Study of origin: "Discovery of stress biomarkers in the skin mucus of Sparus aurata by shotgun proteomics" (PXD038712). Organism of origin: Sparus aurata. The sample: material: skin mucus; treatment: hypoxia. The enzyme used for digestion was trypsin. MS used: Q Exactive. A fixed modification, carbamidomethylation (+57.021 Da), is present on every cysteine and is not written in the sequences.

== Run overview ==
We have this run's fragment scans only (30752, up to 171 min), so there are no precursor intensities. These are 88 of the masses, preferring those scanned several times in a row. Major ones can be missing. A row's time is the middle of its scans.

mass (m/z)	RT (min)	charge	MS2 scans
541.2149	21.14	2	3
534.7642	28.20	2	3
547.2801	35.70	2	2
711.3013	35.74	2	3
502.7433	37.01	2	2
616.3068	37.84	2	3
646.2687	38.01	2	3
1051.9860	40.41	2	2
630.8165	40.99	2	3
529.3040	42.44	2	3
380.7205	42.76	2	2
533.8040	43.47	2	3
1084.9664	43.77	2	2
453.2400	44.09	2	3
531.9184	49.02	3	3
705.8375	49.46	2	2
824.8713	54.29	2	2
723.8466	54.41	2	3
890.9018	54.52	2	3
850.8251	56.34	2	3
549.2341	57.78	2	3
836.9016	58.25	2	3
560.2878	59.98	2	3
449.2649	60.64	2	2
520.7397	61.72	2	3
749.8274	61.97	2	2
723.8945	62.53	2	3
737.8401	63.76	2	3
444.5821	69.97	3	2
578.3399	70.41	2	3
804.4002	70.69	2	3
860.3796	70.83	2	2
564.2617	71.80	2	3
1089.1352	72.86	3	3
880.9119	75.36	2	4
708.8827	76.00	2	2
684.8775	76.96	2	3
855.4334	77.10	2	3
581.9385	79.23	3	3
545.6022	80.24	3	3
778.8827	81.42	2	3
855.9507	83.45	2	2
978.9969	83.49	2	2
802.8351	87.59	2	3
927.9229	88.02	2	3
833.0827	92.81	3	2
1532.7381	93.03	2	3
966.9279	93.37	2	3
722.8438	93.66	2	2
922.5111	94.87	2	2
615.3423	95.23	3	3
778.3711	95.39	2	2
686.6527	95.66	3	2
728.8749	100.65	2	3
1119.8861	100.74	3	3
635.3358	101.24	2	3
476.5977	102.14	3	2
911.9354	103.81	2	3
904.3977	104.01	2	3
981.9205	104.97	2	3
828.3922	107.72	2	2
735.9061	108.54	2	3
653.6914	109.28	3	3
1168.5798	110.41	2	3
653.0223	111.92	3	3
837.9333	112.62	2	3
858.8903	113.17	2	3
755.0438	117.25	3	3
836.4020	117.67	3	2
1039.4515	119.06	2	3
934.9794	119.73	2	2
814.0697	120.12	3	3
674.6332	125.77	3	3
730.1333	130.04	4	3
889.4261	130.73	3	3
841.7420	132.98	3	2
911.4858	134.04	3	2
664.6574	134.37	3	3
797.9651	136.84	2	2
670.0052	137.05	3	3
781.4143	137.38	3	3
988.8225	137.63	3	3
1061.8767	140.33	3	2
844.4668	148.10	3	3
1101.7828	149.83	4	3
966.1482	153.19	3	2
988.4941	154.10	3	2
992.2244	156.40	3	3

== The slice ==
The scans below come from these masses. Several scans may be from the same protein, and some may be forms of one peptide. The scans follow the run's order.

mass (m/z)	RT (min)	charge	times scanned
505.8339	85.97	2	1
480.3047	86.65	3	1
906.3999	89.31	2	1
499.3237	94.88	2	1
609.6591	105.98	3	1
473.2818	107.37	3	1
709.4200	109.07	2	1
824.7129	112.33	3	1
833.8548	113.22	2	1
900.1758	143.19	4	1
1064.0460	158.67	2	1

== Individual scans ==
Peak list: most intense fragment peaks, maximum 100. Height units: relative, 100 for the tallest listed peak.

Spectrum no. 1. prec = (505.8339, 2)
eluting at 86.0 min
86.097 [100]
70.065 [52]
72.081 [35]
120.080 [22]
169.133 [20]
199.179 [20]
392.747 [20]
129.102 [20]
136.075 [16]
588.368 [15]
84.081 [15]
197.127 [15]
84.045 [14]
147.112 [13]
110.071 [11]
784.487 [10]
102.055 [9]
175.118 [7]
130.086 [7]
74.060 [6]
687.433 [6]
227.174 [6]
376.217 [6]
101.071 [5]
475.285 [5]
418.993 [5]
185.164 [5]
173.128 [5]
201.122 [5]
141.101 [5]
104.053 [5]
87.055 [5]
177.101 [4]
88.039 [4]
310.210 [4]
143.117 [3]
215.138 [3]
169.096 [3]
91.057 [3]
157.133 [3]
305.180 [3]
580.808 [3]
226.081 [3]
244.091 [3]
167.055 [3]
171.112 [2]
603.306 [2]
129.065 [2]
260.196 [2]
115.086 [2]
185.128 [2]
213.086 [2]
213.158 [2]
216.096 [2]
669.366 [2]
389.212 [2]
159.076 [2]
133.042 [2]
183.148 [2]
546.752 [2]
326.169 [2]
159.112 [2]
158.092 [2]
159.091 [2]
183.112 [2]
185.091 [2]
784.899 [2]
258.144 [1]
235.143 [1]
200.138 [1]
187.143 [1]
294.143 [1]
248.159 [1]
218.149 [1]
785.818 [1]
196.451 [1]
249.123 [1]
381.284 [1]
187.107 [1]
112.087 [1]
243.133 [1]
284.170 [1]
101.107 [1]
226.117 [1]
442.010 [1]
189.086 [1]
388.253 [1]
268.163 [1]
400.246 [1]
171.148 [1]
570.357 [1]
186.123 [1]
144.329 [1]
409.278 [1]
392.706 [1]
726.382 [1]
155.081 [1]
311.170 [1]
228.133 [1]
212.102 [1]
Assigned peaks: [(70.065, "immonium P"), (72.081, "immonium V"), (74.060, "immonium T"), (84.081, "immonium K-NH3"), (86.097, "immonium L/I"), (101.071, "internal AG-CO"), (101.107, "immonium K"), (129.065, "internal AG"), (129.102, "y1-H2O"), (130.086, "y1-NH3"), (143.117, "internal VA-CO"), (147.112, "y1"), (159.076, "internal GT"), (169.133, "internal PV-CO"), (171.112, "internal VA"), (185.164, "internal VL-CO"), (197.127, "internal PV"), (199.179, "a2"), (213.158, "internal VL"), (227.174, "b2"), (228.133, "internal VAG"), (248.159, "y2"), (305.180, "y3"), (310.210, "internal LPV"), (376.217, "y4"), (392.747, "y8^2"), (409.278, "internal PVLV"), (475.285, "y5"), (570.357, "y6-H2O"), (588.368, "y6"), (687.433, "y7"), (784.487, "y8")]
Possible identities:
* LLPVLVAGTK - near certain, 99%

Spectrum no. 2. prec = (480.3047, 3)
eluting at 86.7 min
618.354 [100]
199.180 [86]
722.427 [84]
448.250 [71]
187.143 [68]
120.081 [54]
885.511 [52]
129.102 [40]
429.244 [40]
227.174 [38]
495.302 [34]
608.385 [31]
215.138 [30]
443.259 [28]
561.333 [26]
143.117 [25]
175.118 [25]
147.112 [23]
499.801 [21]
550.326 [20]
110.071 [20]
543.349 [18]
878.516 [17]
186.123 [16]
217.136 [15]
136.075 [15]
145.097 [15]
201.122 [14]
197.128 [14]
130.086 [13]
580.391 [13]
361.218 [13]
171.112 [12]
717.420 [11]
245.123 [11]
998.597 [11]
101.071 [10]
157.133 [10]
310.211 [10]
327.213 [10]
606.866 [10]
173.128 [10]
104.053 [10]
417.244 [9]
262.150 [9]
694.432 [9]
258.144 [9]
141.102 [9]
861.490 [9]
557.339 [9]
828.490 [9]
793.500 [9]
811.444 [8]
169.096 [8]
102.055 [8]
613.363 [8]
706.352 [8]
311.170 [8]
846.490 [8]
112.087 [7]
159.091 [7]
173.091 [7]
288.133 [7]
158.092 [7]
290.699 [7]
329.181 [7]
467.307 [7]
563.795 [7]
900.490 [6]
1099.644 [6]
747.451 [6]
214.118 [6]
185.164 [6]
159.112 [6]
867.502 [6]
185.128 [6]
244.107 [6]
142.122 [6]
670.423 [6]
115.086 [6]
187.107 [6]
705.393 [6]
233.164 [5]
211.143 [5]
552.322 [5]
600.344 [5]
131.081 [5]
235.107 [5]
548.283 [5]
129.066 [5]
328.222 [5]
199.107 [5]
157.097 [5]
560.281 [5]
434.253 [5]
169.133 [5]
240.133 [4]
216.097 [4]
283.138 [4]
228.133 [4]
Assigned peaks: [(129.102, "y1-H2O"), (130.086, "y1-NH3"), (147.112, "y1"), (199.180, "a2"), (201.122, "y2-NH3"), (216.097, "internal GGT"), (227.174, "b2"), (228.133, "internal IGG"), (283.138, "internal PNA"), (310.211, "internal LIT-H2O"), (328.222, "internal LIT"), (329.181, "internal TIGG"), (429.244, "y4"), (434.253, "y9-H2O^2"), (443.259, "y9^2"), (499.801, "y10^2"), (550.326, "y11^2"), (557.339, "y5"), (606.866, "y12^2"), (670.423, "y6"), (828.490, "y8"), (867.502, "y9-H2O"), (885.511, "y9"), (998.597, "y10"), (1099.644, "y11")]
Possible identities:
* LLITIGGTIKPNAK - near certain, 99%

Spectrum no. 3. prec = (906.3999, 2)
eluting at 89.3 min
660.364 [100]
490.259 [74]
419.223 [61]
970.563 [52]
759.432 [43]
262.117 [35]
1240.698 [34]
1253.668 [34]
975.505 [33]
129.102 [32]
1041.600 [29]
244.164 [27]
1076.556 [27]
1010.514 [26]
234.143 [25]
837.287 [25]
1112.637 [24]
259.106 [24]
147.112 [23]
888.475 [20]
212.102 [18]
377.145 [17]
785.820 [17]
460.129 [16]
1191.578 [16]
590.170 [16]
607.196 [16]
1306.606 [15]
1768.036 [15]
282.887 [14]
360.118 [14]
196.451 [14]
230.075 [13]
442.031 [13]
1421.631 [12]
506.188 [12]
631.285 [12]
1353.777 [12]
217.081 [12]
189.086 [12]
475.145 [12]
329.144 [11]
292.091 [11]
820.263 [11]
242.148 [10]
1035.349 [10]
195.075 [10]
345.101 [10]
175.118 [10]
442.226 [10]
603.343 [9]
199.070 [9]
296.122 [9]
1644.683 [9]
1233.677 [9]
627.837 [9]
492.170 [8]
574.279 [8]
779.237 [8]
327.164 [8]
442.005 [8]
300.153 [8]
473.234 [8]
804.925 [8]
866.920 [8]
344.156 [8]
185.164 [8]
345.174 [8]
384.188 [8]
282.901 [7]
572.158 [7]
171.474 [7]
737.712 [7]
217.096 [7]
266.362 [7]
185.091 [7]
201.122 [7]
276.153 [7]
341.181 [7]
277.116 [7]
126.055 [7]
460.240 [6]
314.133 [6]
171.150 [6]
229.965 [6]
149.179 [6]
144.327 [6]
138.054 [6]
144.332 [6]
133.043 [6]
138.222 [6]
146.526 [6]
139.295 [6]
Assigned peaks: [(129.102, "y1-H2O"), (147.112, "y1"), (234.143, "y2"), (242.148, "internal GLA"), (259.106, "b2-H2O"), (277.116, "b2"), (344.156, "internal AGQS"), (345.101, "internal NDD"), (345.174, "y3-NH3"), (377.145, "internal FND"), (419.223, "y4"), (460.129, "internal NDDD"), (473.234, "y5-NH3"), (490.259, "y5"), (492.170, "internal FNDD"), (506.188, "b4"), (603.343, "y6"), (660.364, "y7"), (759.432, "y8"), (820.263, "b7-NH3"), (837.287, "b7"), (888.475, "y9"), (975.505, "y10"), (1035.349, "b9-H2O"), (1076.556, "y11"), (1191.578, "y12"), (1306.606, "y13"), (1421.631, "y14")]
Possible identities:
* [+42.0106]-SFNDDDTSEVGLAGQSK - near certain, 99%
Likely interfering peptide: ISTGTIQAAPITAVTVNR [z=2] - y1 175.118, b2 201.122, b5 460.240, y9 970.563, y10 1041.600, y11 1112.637, y12 1240.698, y13 1353.777

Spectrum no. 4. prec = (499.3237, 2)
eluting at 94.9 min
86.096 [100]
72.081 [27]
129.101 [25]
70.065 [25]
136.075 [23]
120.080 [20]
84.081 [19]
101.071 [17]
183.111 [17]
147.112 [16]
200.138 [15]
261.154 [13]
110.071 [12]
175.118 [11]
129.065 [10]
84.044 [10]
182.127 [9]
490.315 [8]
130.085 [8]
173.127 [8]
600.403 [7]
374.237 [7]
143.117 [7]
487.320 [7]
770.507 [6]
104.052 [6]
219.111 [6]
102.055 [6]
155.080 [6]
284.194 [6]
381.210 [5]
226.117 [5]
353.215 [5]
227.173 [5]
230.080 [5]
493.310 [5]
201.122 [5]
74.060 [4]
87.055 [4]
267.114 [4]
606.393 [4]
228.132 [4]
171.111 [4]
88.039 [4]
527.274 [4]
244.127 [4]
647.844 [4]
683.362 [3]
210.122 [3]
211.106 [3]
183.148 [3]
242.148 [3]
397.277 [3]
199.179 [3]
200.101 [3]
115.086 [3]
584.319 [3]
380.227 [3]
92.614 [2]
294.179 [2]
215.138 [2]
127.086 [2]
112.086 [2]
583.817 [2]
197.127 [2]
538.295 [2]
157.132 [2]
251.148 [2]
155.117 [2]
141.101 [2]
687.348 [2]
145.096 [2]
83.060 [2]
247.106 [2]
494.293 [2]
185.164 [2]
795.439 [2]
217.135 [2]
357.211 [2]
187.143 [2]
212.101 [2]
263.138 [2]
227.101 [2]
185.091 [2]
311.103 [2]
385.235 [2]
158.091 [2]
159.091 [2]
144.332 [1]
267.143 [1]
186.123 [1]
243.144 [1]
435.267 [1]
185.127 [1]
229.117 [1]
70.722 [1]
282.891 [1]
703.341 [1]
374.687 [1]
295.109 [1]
Assigned peaks: [(72.081, "immonium V"), (84.044, "immonium Q-NH3"), (84.081, "immonium K-NH3"), (86.096, "immonium L/I"), (87.055, "immonium N"), (101.071, "a1"), (129.101, "y1-H2O"), (130.085, "y1-NH3"), (143.117, "internal GL-CO"), (147.112, "y1"), (171.111, "internal GL"), (199.179, "internal LL-CO"), (200.138, "a2"), (210.122, "b2-H2O"), (211.106, "b2-NH3"), (227.173, "internal LL"), (228.132, "b2"), (243.144, "y2-H2O"), (244.127, "y2-NH3"), (261.154, "y2"), (267.143, "b3-H2O"), (284.194, "internal GLL"), (357.211, "y3-NH3"), (374.237, "y3"), (380.227, "b4-H2O"), (381.210, "b4-NH3"), (397.277, "internal GLLL"), (487.320, "y4"), (490.315, "prec-H2O^2"), (493.310, "b5-H2O"), (494.293, "b5-NH3"), (600.403, "y5"), (606.393, "b6-H2O"), (770.507, "y7")]
Possible identities:
* QVGLLLLNK - near certain, 99%

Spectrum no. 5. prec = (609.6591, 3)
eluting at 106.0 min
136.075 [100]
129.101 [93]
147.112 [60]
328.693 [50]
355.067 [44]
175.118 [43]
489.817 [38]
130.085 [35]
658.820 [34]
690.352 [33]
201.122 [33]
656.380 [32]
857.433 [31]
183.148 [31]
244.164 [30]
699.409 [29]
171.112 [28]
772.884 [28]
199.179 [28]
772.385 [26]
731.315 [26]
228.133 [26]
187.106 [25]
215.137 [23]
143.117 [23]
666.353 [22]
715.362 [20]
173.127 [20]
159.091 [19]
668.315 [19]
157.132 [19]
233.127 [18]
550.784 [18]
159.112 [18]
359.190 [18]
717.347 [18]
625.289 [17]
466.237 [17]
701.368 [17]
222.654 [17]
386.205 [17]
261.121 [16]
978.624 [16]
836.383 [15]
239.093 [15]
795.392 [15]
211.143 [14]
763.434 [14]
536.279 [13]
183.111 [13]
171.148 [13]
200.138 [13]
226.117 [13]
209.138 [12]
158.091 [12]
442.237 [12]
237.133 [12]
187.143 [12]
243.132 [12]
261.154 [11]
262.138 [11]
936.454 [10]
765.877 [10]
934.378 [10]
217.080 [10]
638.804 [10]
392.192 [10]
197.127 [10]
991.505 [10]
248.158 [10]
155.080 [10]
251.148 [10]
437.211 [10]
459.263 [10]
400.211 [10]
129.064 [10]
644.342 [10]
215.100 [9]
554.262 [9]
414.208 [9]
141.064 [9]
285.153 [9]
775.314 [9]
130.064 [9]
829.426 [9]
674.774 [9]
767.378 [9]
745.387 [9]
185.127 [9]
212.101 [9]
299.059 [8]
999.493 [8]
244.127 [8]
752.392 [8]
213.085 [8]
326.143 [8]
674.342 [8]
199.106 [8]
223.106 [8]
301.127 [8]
Assigned peaks: [(143.117, "a2"), (158.091, "y1-NH3"), (171.112, "b2"), (175.118, "y1"), (222.654, "y3^2"), (328.693, "y5^2"), (386.205, "y6^2"), (550.784, "y9^2"), (656.380, "y5"), (658.820, "y11^2"), (715.362, "y12^2"), (772.385, "y13^2"), (772.884, "y13^2 M+1"), (857.433, "y15^2")]
Possible identities:
* LGLNLTDTIDDPDLRR - near certain, 99%

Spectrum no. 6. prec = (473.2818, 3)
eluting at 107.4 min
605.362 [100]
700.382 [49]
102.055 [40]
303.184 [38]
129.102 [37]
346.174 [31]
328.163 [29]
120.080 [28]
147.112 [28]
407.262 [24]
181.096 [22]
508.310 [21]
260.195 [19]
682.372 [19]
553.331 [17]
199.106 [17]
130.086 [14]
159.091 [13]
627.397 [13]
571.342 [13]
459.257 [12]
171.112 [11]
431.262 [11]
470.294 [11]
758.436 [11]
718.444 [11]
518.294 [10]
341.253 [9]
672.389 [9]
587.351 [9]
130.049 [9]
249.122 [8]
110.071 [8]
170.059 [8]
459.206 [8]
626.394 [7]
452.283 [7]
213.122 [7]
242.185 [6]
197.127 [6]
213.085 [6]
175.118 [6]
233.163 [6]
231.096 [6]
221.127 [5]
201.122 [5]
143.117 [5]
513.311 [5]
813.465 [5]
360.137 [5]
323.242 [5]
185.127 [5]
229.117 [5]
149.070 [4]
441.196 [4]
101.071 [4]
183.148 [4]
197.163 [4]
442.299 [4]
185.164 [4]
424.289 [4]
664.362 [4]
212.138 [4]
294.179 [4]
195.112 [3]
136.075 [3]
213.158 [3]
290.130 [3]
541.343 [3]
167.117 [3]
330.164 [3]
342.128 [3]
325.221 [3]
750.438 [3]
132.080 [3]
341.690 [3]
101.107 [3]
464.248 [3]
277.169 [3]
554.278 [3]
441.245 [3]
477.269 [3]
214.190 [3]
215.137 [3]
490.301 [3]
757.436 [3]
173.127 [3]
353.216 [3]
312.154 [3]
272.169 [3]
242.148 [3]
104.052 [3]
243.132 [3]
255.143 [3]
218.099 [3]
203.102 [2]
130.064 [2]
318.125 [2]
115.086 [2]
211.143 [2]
Assigned peaks: [(101.107, "a1"), (102.055, "immonium E"), (120.080, "immonium F"), (129.102, "y1-H2O"), (130.086, "y1-NH3"), (147.112, "y1"), (171.112, "internal PT-CO"), (181.096, "internal PT-H2O"), (183.148, "internal LP-CO"), (185.164, "internal LV-CO"), (199.106, "internal PT"), (201.122, "internal VE-CO"), (203.102, "internal ET-CO"), (211.143, "internal LP"), (213.085, "internal ET-H2O"), (213.158, "internal LV"), (214.190, "a2"), (215.137, "internal EL-CO"), (221.127, "internal TF-CO"), (229.117, "internal VE"), (231.096, "internal ET"), (242.185, "b2"), (243.132, "internal EL"), (249.122, "internal TF"), (260.195, "y2"), (277.169, "b5-H2O^2"), (294.179, "y5-H2O^2"), (303.184, "y5^2"), (312.154, "internal VET-H2O"), (323.242, "b3-H2O"), (328.163, "internal PTF-H2O"), (330.164, "internal VET"), (341.253, "b3"), (341.690, "b6-H2O^2"), (342.128, "internal ETE-H2O"), (346.174, "internal PTF"), (360.137, "internal ETE"), (407.262, "y3"), (442.299, "a4"), (452.283, "b4-H2O"), (459.206, "internal VETE"), (459.257, "internal LPTF"), (470.294, "b4"), (490.301, "y4-H2O"), (508.310, "y4"), (553.331, "b5-H2O"), (571.342, "b5"), (587.351, "y5-H2O"), (605.362, "y5"), (672.389, "a6"), (682.372, "b6-H2O"), (700.382, "b6"), (718.444, "y6"), (813.465, "b7")]
Possible identities:
* KLVETELPTFLK - near certain, 99%

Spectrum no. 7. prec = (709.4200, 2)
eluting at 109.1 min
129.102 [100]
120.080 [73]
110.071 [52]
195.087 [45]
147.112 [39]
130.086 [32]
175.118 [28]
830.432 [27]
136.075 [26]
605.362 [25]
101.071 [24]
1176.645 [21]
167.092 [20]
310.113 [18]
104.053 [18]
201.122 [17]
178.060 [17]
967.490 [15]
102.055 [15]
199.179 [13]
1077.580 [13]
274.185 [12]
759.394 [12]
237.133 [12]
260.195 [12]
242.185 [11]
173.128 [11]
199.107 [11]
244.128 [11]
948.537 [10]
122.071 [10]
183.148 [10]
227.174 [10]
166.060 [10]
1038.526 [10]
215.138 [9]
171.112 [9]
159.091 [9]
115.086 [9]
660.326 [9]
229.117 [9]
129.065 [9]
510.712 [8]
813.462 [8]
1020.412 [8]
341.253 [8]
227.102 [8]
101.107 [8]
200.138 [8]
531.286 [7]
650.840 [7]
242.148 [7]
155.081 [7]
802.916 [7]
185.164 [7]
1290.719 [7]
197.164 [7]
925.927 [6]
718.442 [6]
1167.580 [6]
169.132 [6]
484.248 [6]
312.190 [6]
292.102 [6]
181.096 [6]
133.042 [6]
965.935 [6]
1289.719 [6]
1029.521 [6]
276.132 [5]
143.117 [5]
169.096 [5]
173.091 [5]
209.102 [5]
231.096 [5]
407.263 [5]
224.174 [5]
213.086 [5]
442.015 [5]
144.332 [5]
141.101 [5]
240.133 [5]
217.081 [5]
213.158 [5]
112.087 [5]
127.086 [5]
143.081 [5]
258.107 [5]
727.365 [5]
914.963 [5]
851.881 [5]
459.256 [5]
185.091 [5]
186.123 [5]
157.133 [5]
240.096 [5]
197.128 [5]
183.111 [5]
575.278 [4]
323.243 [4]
Same neutral mass as scan 6, at another charge, but 2 min later. Recurring here: that scan's b2, b3, b7, y1, y2, y3, y5 and y6.
Assigned peaks: [(101.107, "a1"), (102.055, "immonium E"), (120.080, "immonium F"), (129.102, "y1-H2O"), (130.086, "y1-NH3"), (147.112, "y1"), (224.174, "b2-H2O"), (242.185, "b2"), (260.195, "y2"), (312.190, "internal LPT"), (323.243, "b3-H2O"), (341.253, "b3"), (407.263, "y3"), (459.256, "internal LPTF"), (605.362, "y5"), (718.442, "y6"), (813.462, "b7"), (948.537, "y8"), (1077.580, "y9"), (1176.645, "y10"), (1289.719, "y11"), (1290.719, "y11 M+1")]
Possible identities:
* KLVETELPTFLK - near certain, 99%
Likely interfering peptide: GHDLDSMMAQAHAVEQEVR [z=3] - y1 175.118, b2 195.087, y2 274.185, b3 310.113, y4 531.286, y5 660.326, y6 759.394, y7 830.432, y8 967.490, y9 1038.526

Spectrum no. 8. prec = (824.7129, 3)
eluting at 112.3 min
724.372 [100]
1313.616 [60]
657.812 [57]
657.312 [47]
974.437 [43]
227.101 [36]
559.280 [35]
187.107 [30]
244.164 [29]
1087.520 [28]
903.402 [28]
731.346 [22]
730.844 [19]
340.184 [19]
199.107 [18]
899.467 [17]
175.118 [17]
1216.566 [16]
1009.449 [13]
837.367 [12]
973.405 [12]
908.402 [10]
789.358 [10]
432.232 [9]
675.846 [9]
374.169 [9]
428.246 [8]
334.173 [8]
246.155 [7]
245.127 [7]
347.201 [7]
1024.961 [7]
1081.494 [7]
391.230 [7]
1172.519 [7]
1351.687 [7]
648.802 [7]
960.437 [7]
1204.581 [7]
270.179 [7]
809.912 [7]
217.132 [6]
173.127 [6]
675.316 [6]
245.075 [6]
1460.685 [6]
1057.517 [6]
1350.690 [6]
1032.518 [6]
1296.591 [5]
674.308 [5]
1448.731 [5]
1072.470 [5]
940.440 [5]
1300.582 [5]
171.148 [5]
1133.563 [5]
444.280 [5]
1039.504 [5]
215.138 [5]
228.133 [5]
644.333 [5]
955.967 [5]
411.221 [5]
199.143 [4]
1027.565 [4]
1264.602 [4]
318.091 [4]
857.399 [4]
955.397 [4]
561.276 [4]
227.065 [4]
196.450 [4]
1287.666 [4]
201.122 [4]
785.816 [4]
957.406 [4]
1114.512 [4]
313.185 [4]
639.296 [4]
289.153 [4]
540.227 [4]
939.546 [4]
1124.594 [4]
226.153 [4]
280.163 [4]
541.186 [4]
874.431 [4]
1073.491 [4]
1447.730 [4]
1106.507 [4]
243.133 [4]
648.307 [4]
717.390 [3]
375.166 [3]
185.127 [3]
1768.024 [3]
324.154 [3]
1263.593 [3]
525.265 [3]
Assigned peaks: -
Possible identities: no peptide assigned
A peptide near this m/z would explain some peaks: SVFPELANNNEWAR [z=2] - y1 175.118, b2 187.107, y2 246.155, y3 432.232, y4 561.276, y5 675.316, y6 789.358, y7 903.402, y8 974.437, y10 1216.566, y11 1313.616, y12 1460.685

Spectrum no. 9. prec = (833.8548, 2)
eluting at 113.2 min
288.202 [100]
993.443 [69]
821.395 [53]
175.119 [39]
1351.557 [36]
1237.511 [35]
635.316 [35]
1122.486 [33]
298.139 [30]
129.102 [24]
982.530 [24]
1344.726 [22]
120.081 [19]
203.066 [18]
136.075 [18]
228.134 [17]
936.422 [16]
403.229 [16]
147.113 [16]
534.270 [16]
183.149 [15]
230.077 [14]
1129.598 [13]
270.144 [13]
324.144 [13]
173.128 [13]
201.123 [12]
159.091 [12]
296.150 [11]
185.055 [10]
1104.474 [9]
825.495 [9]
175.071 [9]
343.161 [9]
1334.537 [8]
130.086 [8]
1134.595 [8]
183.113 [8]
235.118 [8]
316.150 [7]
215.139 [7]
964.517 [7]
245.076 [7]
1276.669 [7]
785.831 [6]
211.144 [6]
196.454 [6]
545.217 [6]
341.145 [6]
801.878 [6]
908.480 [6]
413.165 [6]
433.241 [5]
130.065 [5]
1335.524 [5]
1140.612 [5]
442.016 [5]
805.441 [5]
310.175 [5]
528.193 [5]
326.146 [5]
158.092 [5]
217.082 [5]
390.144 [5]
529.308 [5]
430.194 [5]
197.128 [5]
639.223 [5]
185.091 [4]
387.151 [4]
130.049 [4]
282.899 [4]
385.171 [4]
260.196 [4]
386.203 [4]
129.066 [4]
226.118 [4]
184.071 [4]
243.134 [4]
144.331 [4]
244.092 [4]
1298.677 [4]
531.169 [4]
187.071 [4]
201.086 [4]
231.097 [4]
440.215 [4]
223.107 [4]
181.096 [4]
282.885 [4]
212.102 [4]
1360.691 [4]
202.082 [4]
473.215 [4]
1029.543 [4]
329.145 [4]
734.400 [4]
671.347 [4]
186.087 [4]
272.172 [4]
Assigned peaks: [(158.092, "y1-NH3"), (159.091, "immonium W"), (173.128, "internal SL-CO"), (175.071, "a2"), (175.119, "y1"), (183.113, "internal SL-H2O"), (185.055, "b2-H2O"), (187.071, "internal EG"), (201.123, "internal SL"), (202.082, "internal ND-CO"), (203.066, "b2"), (217.082, "internal DE-CO"), (228.134, "internal LN"), (230.077, "internal ND"), (245.076, "internal DE"), (288.202, "y2"), (298.139, "b3-H2O"), (316.150, "b3"), (343.161, "internal LND"), (386.203, "y3-NH3"), (403.229, "y3"), (413.165, "b4-NH3"), (430.194, "b4"), (528.193, "b5-NH3"), (534.270, "y4"), (545.217, "b5"), (635.316, "y5"), (821.395, "y6"), (936.422, "y7"), (993.443, "y8"), (1104.474, "y9-H2O"), (1122.486, "y9"), (1237.511, "y10"), (1334.537, "y11-NH3"), (1351.557, "y11")]
Possible identities:
* DSLNDEGDWTMDIR - near certain, 99%

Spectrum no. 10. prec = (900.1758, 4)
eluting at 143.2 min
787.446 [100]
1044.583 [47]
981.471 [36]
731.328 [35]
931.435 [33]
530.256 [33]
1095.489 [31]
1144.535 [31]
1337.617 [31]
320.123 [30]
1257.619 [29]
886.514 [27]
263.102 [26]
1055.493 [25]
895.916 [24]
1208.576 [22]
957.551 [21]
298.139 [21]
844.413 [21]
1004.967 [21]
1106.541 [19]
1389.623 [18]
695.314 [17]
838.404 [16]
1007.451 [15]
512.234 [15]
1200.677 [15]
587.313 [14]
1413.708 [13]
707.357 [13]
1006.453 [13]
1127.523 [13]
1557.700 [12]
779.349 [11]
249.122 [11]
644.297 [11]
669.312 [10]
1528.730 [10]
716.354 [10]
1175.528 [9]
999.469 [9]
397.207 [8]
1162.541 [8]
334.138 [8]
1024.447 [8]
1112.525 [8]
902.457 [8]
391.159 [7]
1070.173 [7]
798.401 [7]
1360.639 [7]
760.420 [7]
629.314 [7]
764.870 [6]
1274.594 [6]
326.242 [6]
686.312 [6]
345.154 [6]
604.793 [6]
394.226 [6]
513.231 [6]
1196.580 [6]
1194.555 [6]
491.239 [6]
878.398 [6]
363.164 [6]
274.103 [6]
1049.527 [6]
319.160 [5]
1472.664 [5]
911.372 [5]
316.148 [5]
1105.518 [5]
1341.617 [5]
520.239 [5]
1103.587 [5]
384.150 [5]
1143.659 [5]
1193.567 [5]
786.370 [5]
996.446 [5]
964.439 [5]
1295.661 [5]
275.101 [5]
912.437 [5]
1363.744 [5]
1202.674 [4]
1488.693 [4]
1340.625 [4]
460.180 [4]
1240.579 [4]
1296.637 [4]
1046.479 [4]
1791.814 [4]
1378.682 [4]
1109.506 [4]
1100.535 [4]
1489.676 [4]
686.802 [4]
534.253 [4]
Assigned peaks: [(249.122, "internal TF"), (263.102, "b2"), (298.139, "internal PEA"), (316.148, "internal DVT"), (319.160, "y3"), (320.123, "b3"), (334.138, "internal FAD"), (363.164, "a4"), (384.150, "internal PNGD"), (391.159, "b4"), (397.207, "internal PEAV"), (460.180, "b5-H2O"), (491.239, "y9^2"), (512.234, "internal PEAVD"), (513.231, "y5-NH3"), (530.256, "y5"), (629.314, "y11^2"), (644.297, "y6"), (686.312, "b14-H2O^2"), (686.802, "b14-NH3^2"), (695.314, "b14^2"), (707.357, "y13^2"), (731.328, "y7"), (764.870, "y14^2"), (786.370, "b16-H2O^2"), (838.404, "y15^2"), (844.413, "y8"), (878.398, "b9"), (895.916, "y16^2"), (931.435, "y17^2"), (964.439, "y9-NH3"), (981.471, "y9"), (1004.967, "y18^2"), (1046.479, "y19-H2O^2"), (1055.493, "y19^2"), (1112.525, "y32^3"), (1144.535, "y10"), (1162.541, "y21^2"), (1175.528, "b12"), (1257.619, "y11"), (1274.594, "b13"), (1360.639, "y25^2"), (1389.623, "b14"), (1413.708, "y13"), (1488.693, "b15"), (1528.730, "y14")]
Possible identities:
* FDGASNGTKPEAVDVTFADFDGVLYHISNPNGDK - near certain, 99%

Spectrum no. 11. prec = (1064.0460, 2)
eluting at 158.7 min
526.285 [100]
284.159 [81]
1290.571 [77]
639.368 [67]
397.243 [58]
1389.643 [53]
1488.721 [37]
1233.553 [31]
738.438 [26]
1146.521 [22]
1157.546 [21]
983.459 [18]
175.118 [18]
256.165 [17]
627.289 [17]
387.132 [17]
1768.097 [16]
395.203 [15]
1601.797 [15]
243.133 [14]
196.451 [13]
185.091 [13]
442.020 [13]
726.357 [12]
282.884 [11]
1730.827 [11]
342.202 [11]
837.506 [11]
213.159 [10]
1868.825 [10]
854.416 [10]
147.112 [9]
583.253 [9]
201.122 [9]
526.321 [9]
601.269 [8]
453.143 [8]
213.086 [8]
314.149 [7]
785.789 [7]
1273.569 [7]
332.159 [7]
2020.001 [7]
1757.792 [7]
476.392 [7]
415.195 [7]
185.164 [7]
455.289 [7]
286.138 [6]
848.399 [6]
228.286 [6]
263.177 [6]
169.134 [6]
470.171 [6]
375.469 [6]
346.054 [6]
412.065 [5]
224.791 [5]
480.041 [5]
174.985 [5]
Assigned peaks: [(175.118, "y1"), (185.091, "b2"), (185.164, "internal VL-CO"), (201.122, "internal VT"), (213.159, "internal VL"), (243.133, "internal LE"), (256.165, "a3"), (284.159, "b3"), (342.202, "internal VLE"), (395.203, "y3"), (397.243, "b4"), (526.285, "b5"), (627.289, "y5"), (639.368, "b6"), (726.357, "y6"), (738.438, "b7"), (837.506, "b8"), (854.416, "y7"), (983.459, "y8"), (1146.521, "y9"), (1233.553, "y10"), (1290.571, "y11"), (1389.643, "y12"), (1488.721, "y13"), (1601.797, "y14"), (1730.827, "y15")]
Possible identities:
* [+42.0106]-AAVLELVVGSYEQVTMGYR - near certain, 99%

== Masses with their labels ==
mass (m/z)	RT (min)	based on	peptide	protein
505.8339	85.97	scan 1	LLPVLVAGTK	IPO4
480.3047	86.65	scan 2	LLITIGGTIKPNAK	Galectin (A0A671TPT3)
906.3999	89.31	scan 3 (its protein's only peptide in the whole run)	[+42.0106]-SFNDDDTSEVGLAGQSK	NPM3 (rests on one peptide)
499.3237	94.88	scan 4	QVGLLLLNK	IPO4
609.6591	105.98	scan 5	LGLNLTDTIDDPDLRR	IPO4
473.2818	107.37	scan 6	KLVETELPTFLK	Protein S100-A1-like (A0A671W834)
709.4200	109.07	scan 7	KLVETELPTFLK	Protein S100-A1-like (A0A671W834)
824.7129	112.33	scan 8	unknown	-
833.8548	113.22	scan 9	DSLNDEGDWTMDIR	PFN2
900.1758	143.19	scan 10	FDGASNGTKPEAVDVTFADFDGVLYHISNPNGDK	ARPC2
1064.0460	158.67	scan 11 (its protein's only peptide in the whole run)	[+42.0106]-AAVLELVVGSYEQVTMGYR	PAK1IP1 (rests on one peptide)

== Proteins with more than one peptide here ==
- Scans 1, 4 and 5: 3 peptides of Importin 4 (IPO4, A0A671VLU9). These scans cover residues 153-161, 585-600 and 927-936 of its 1108 residues.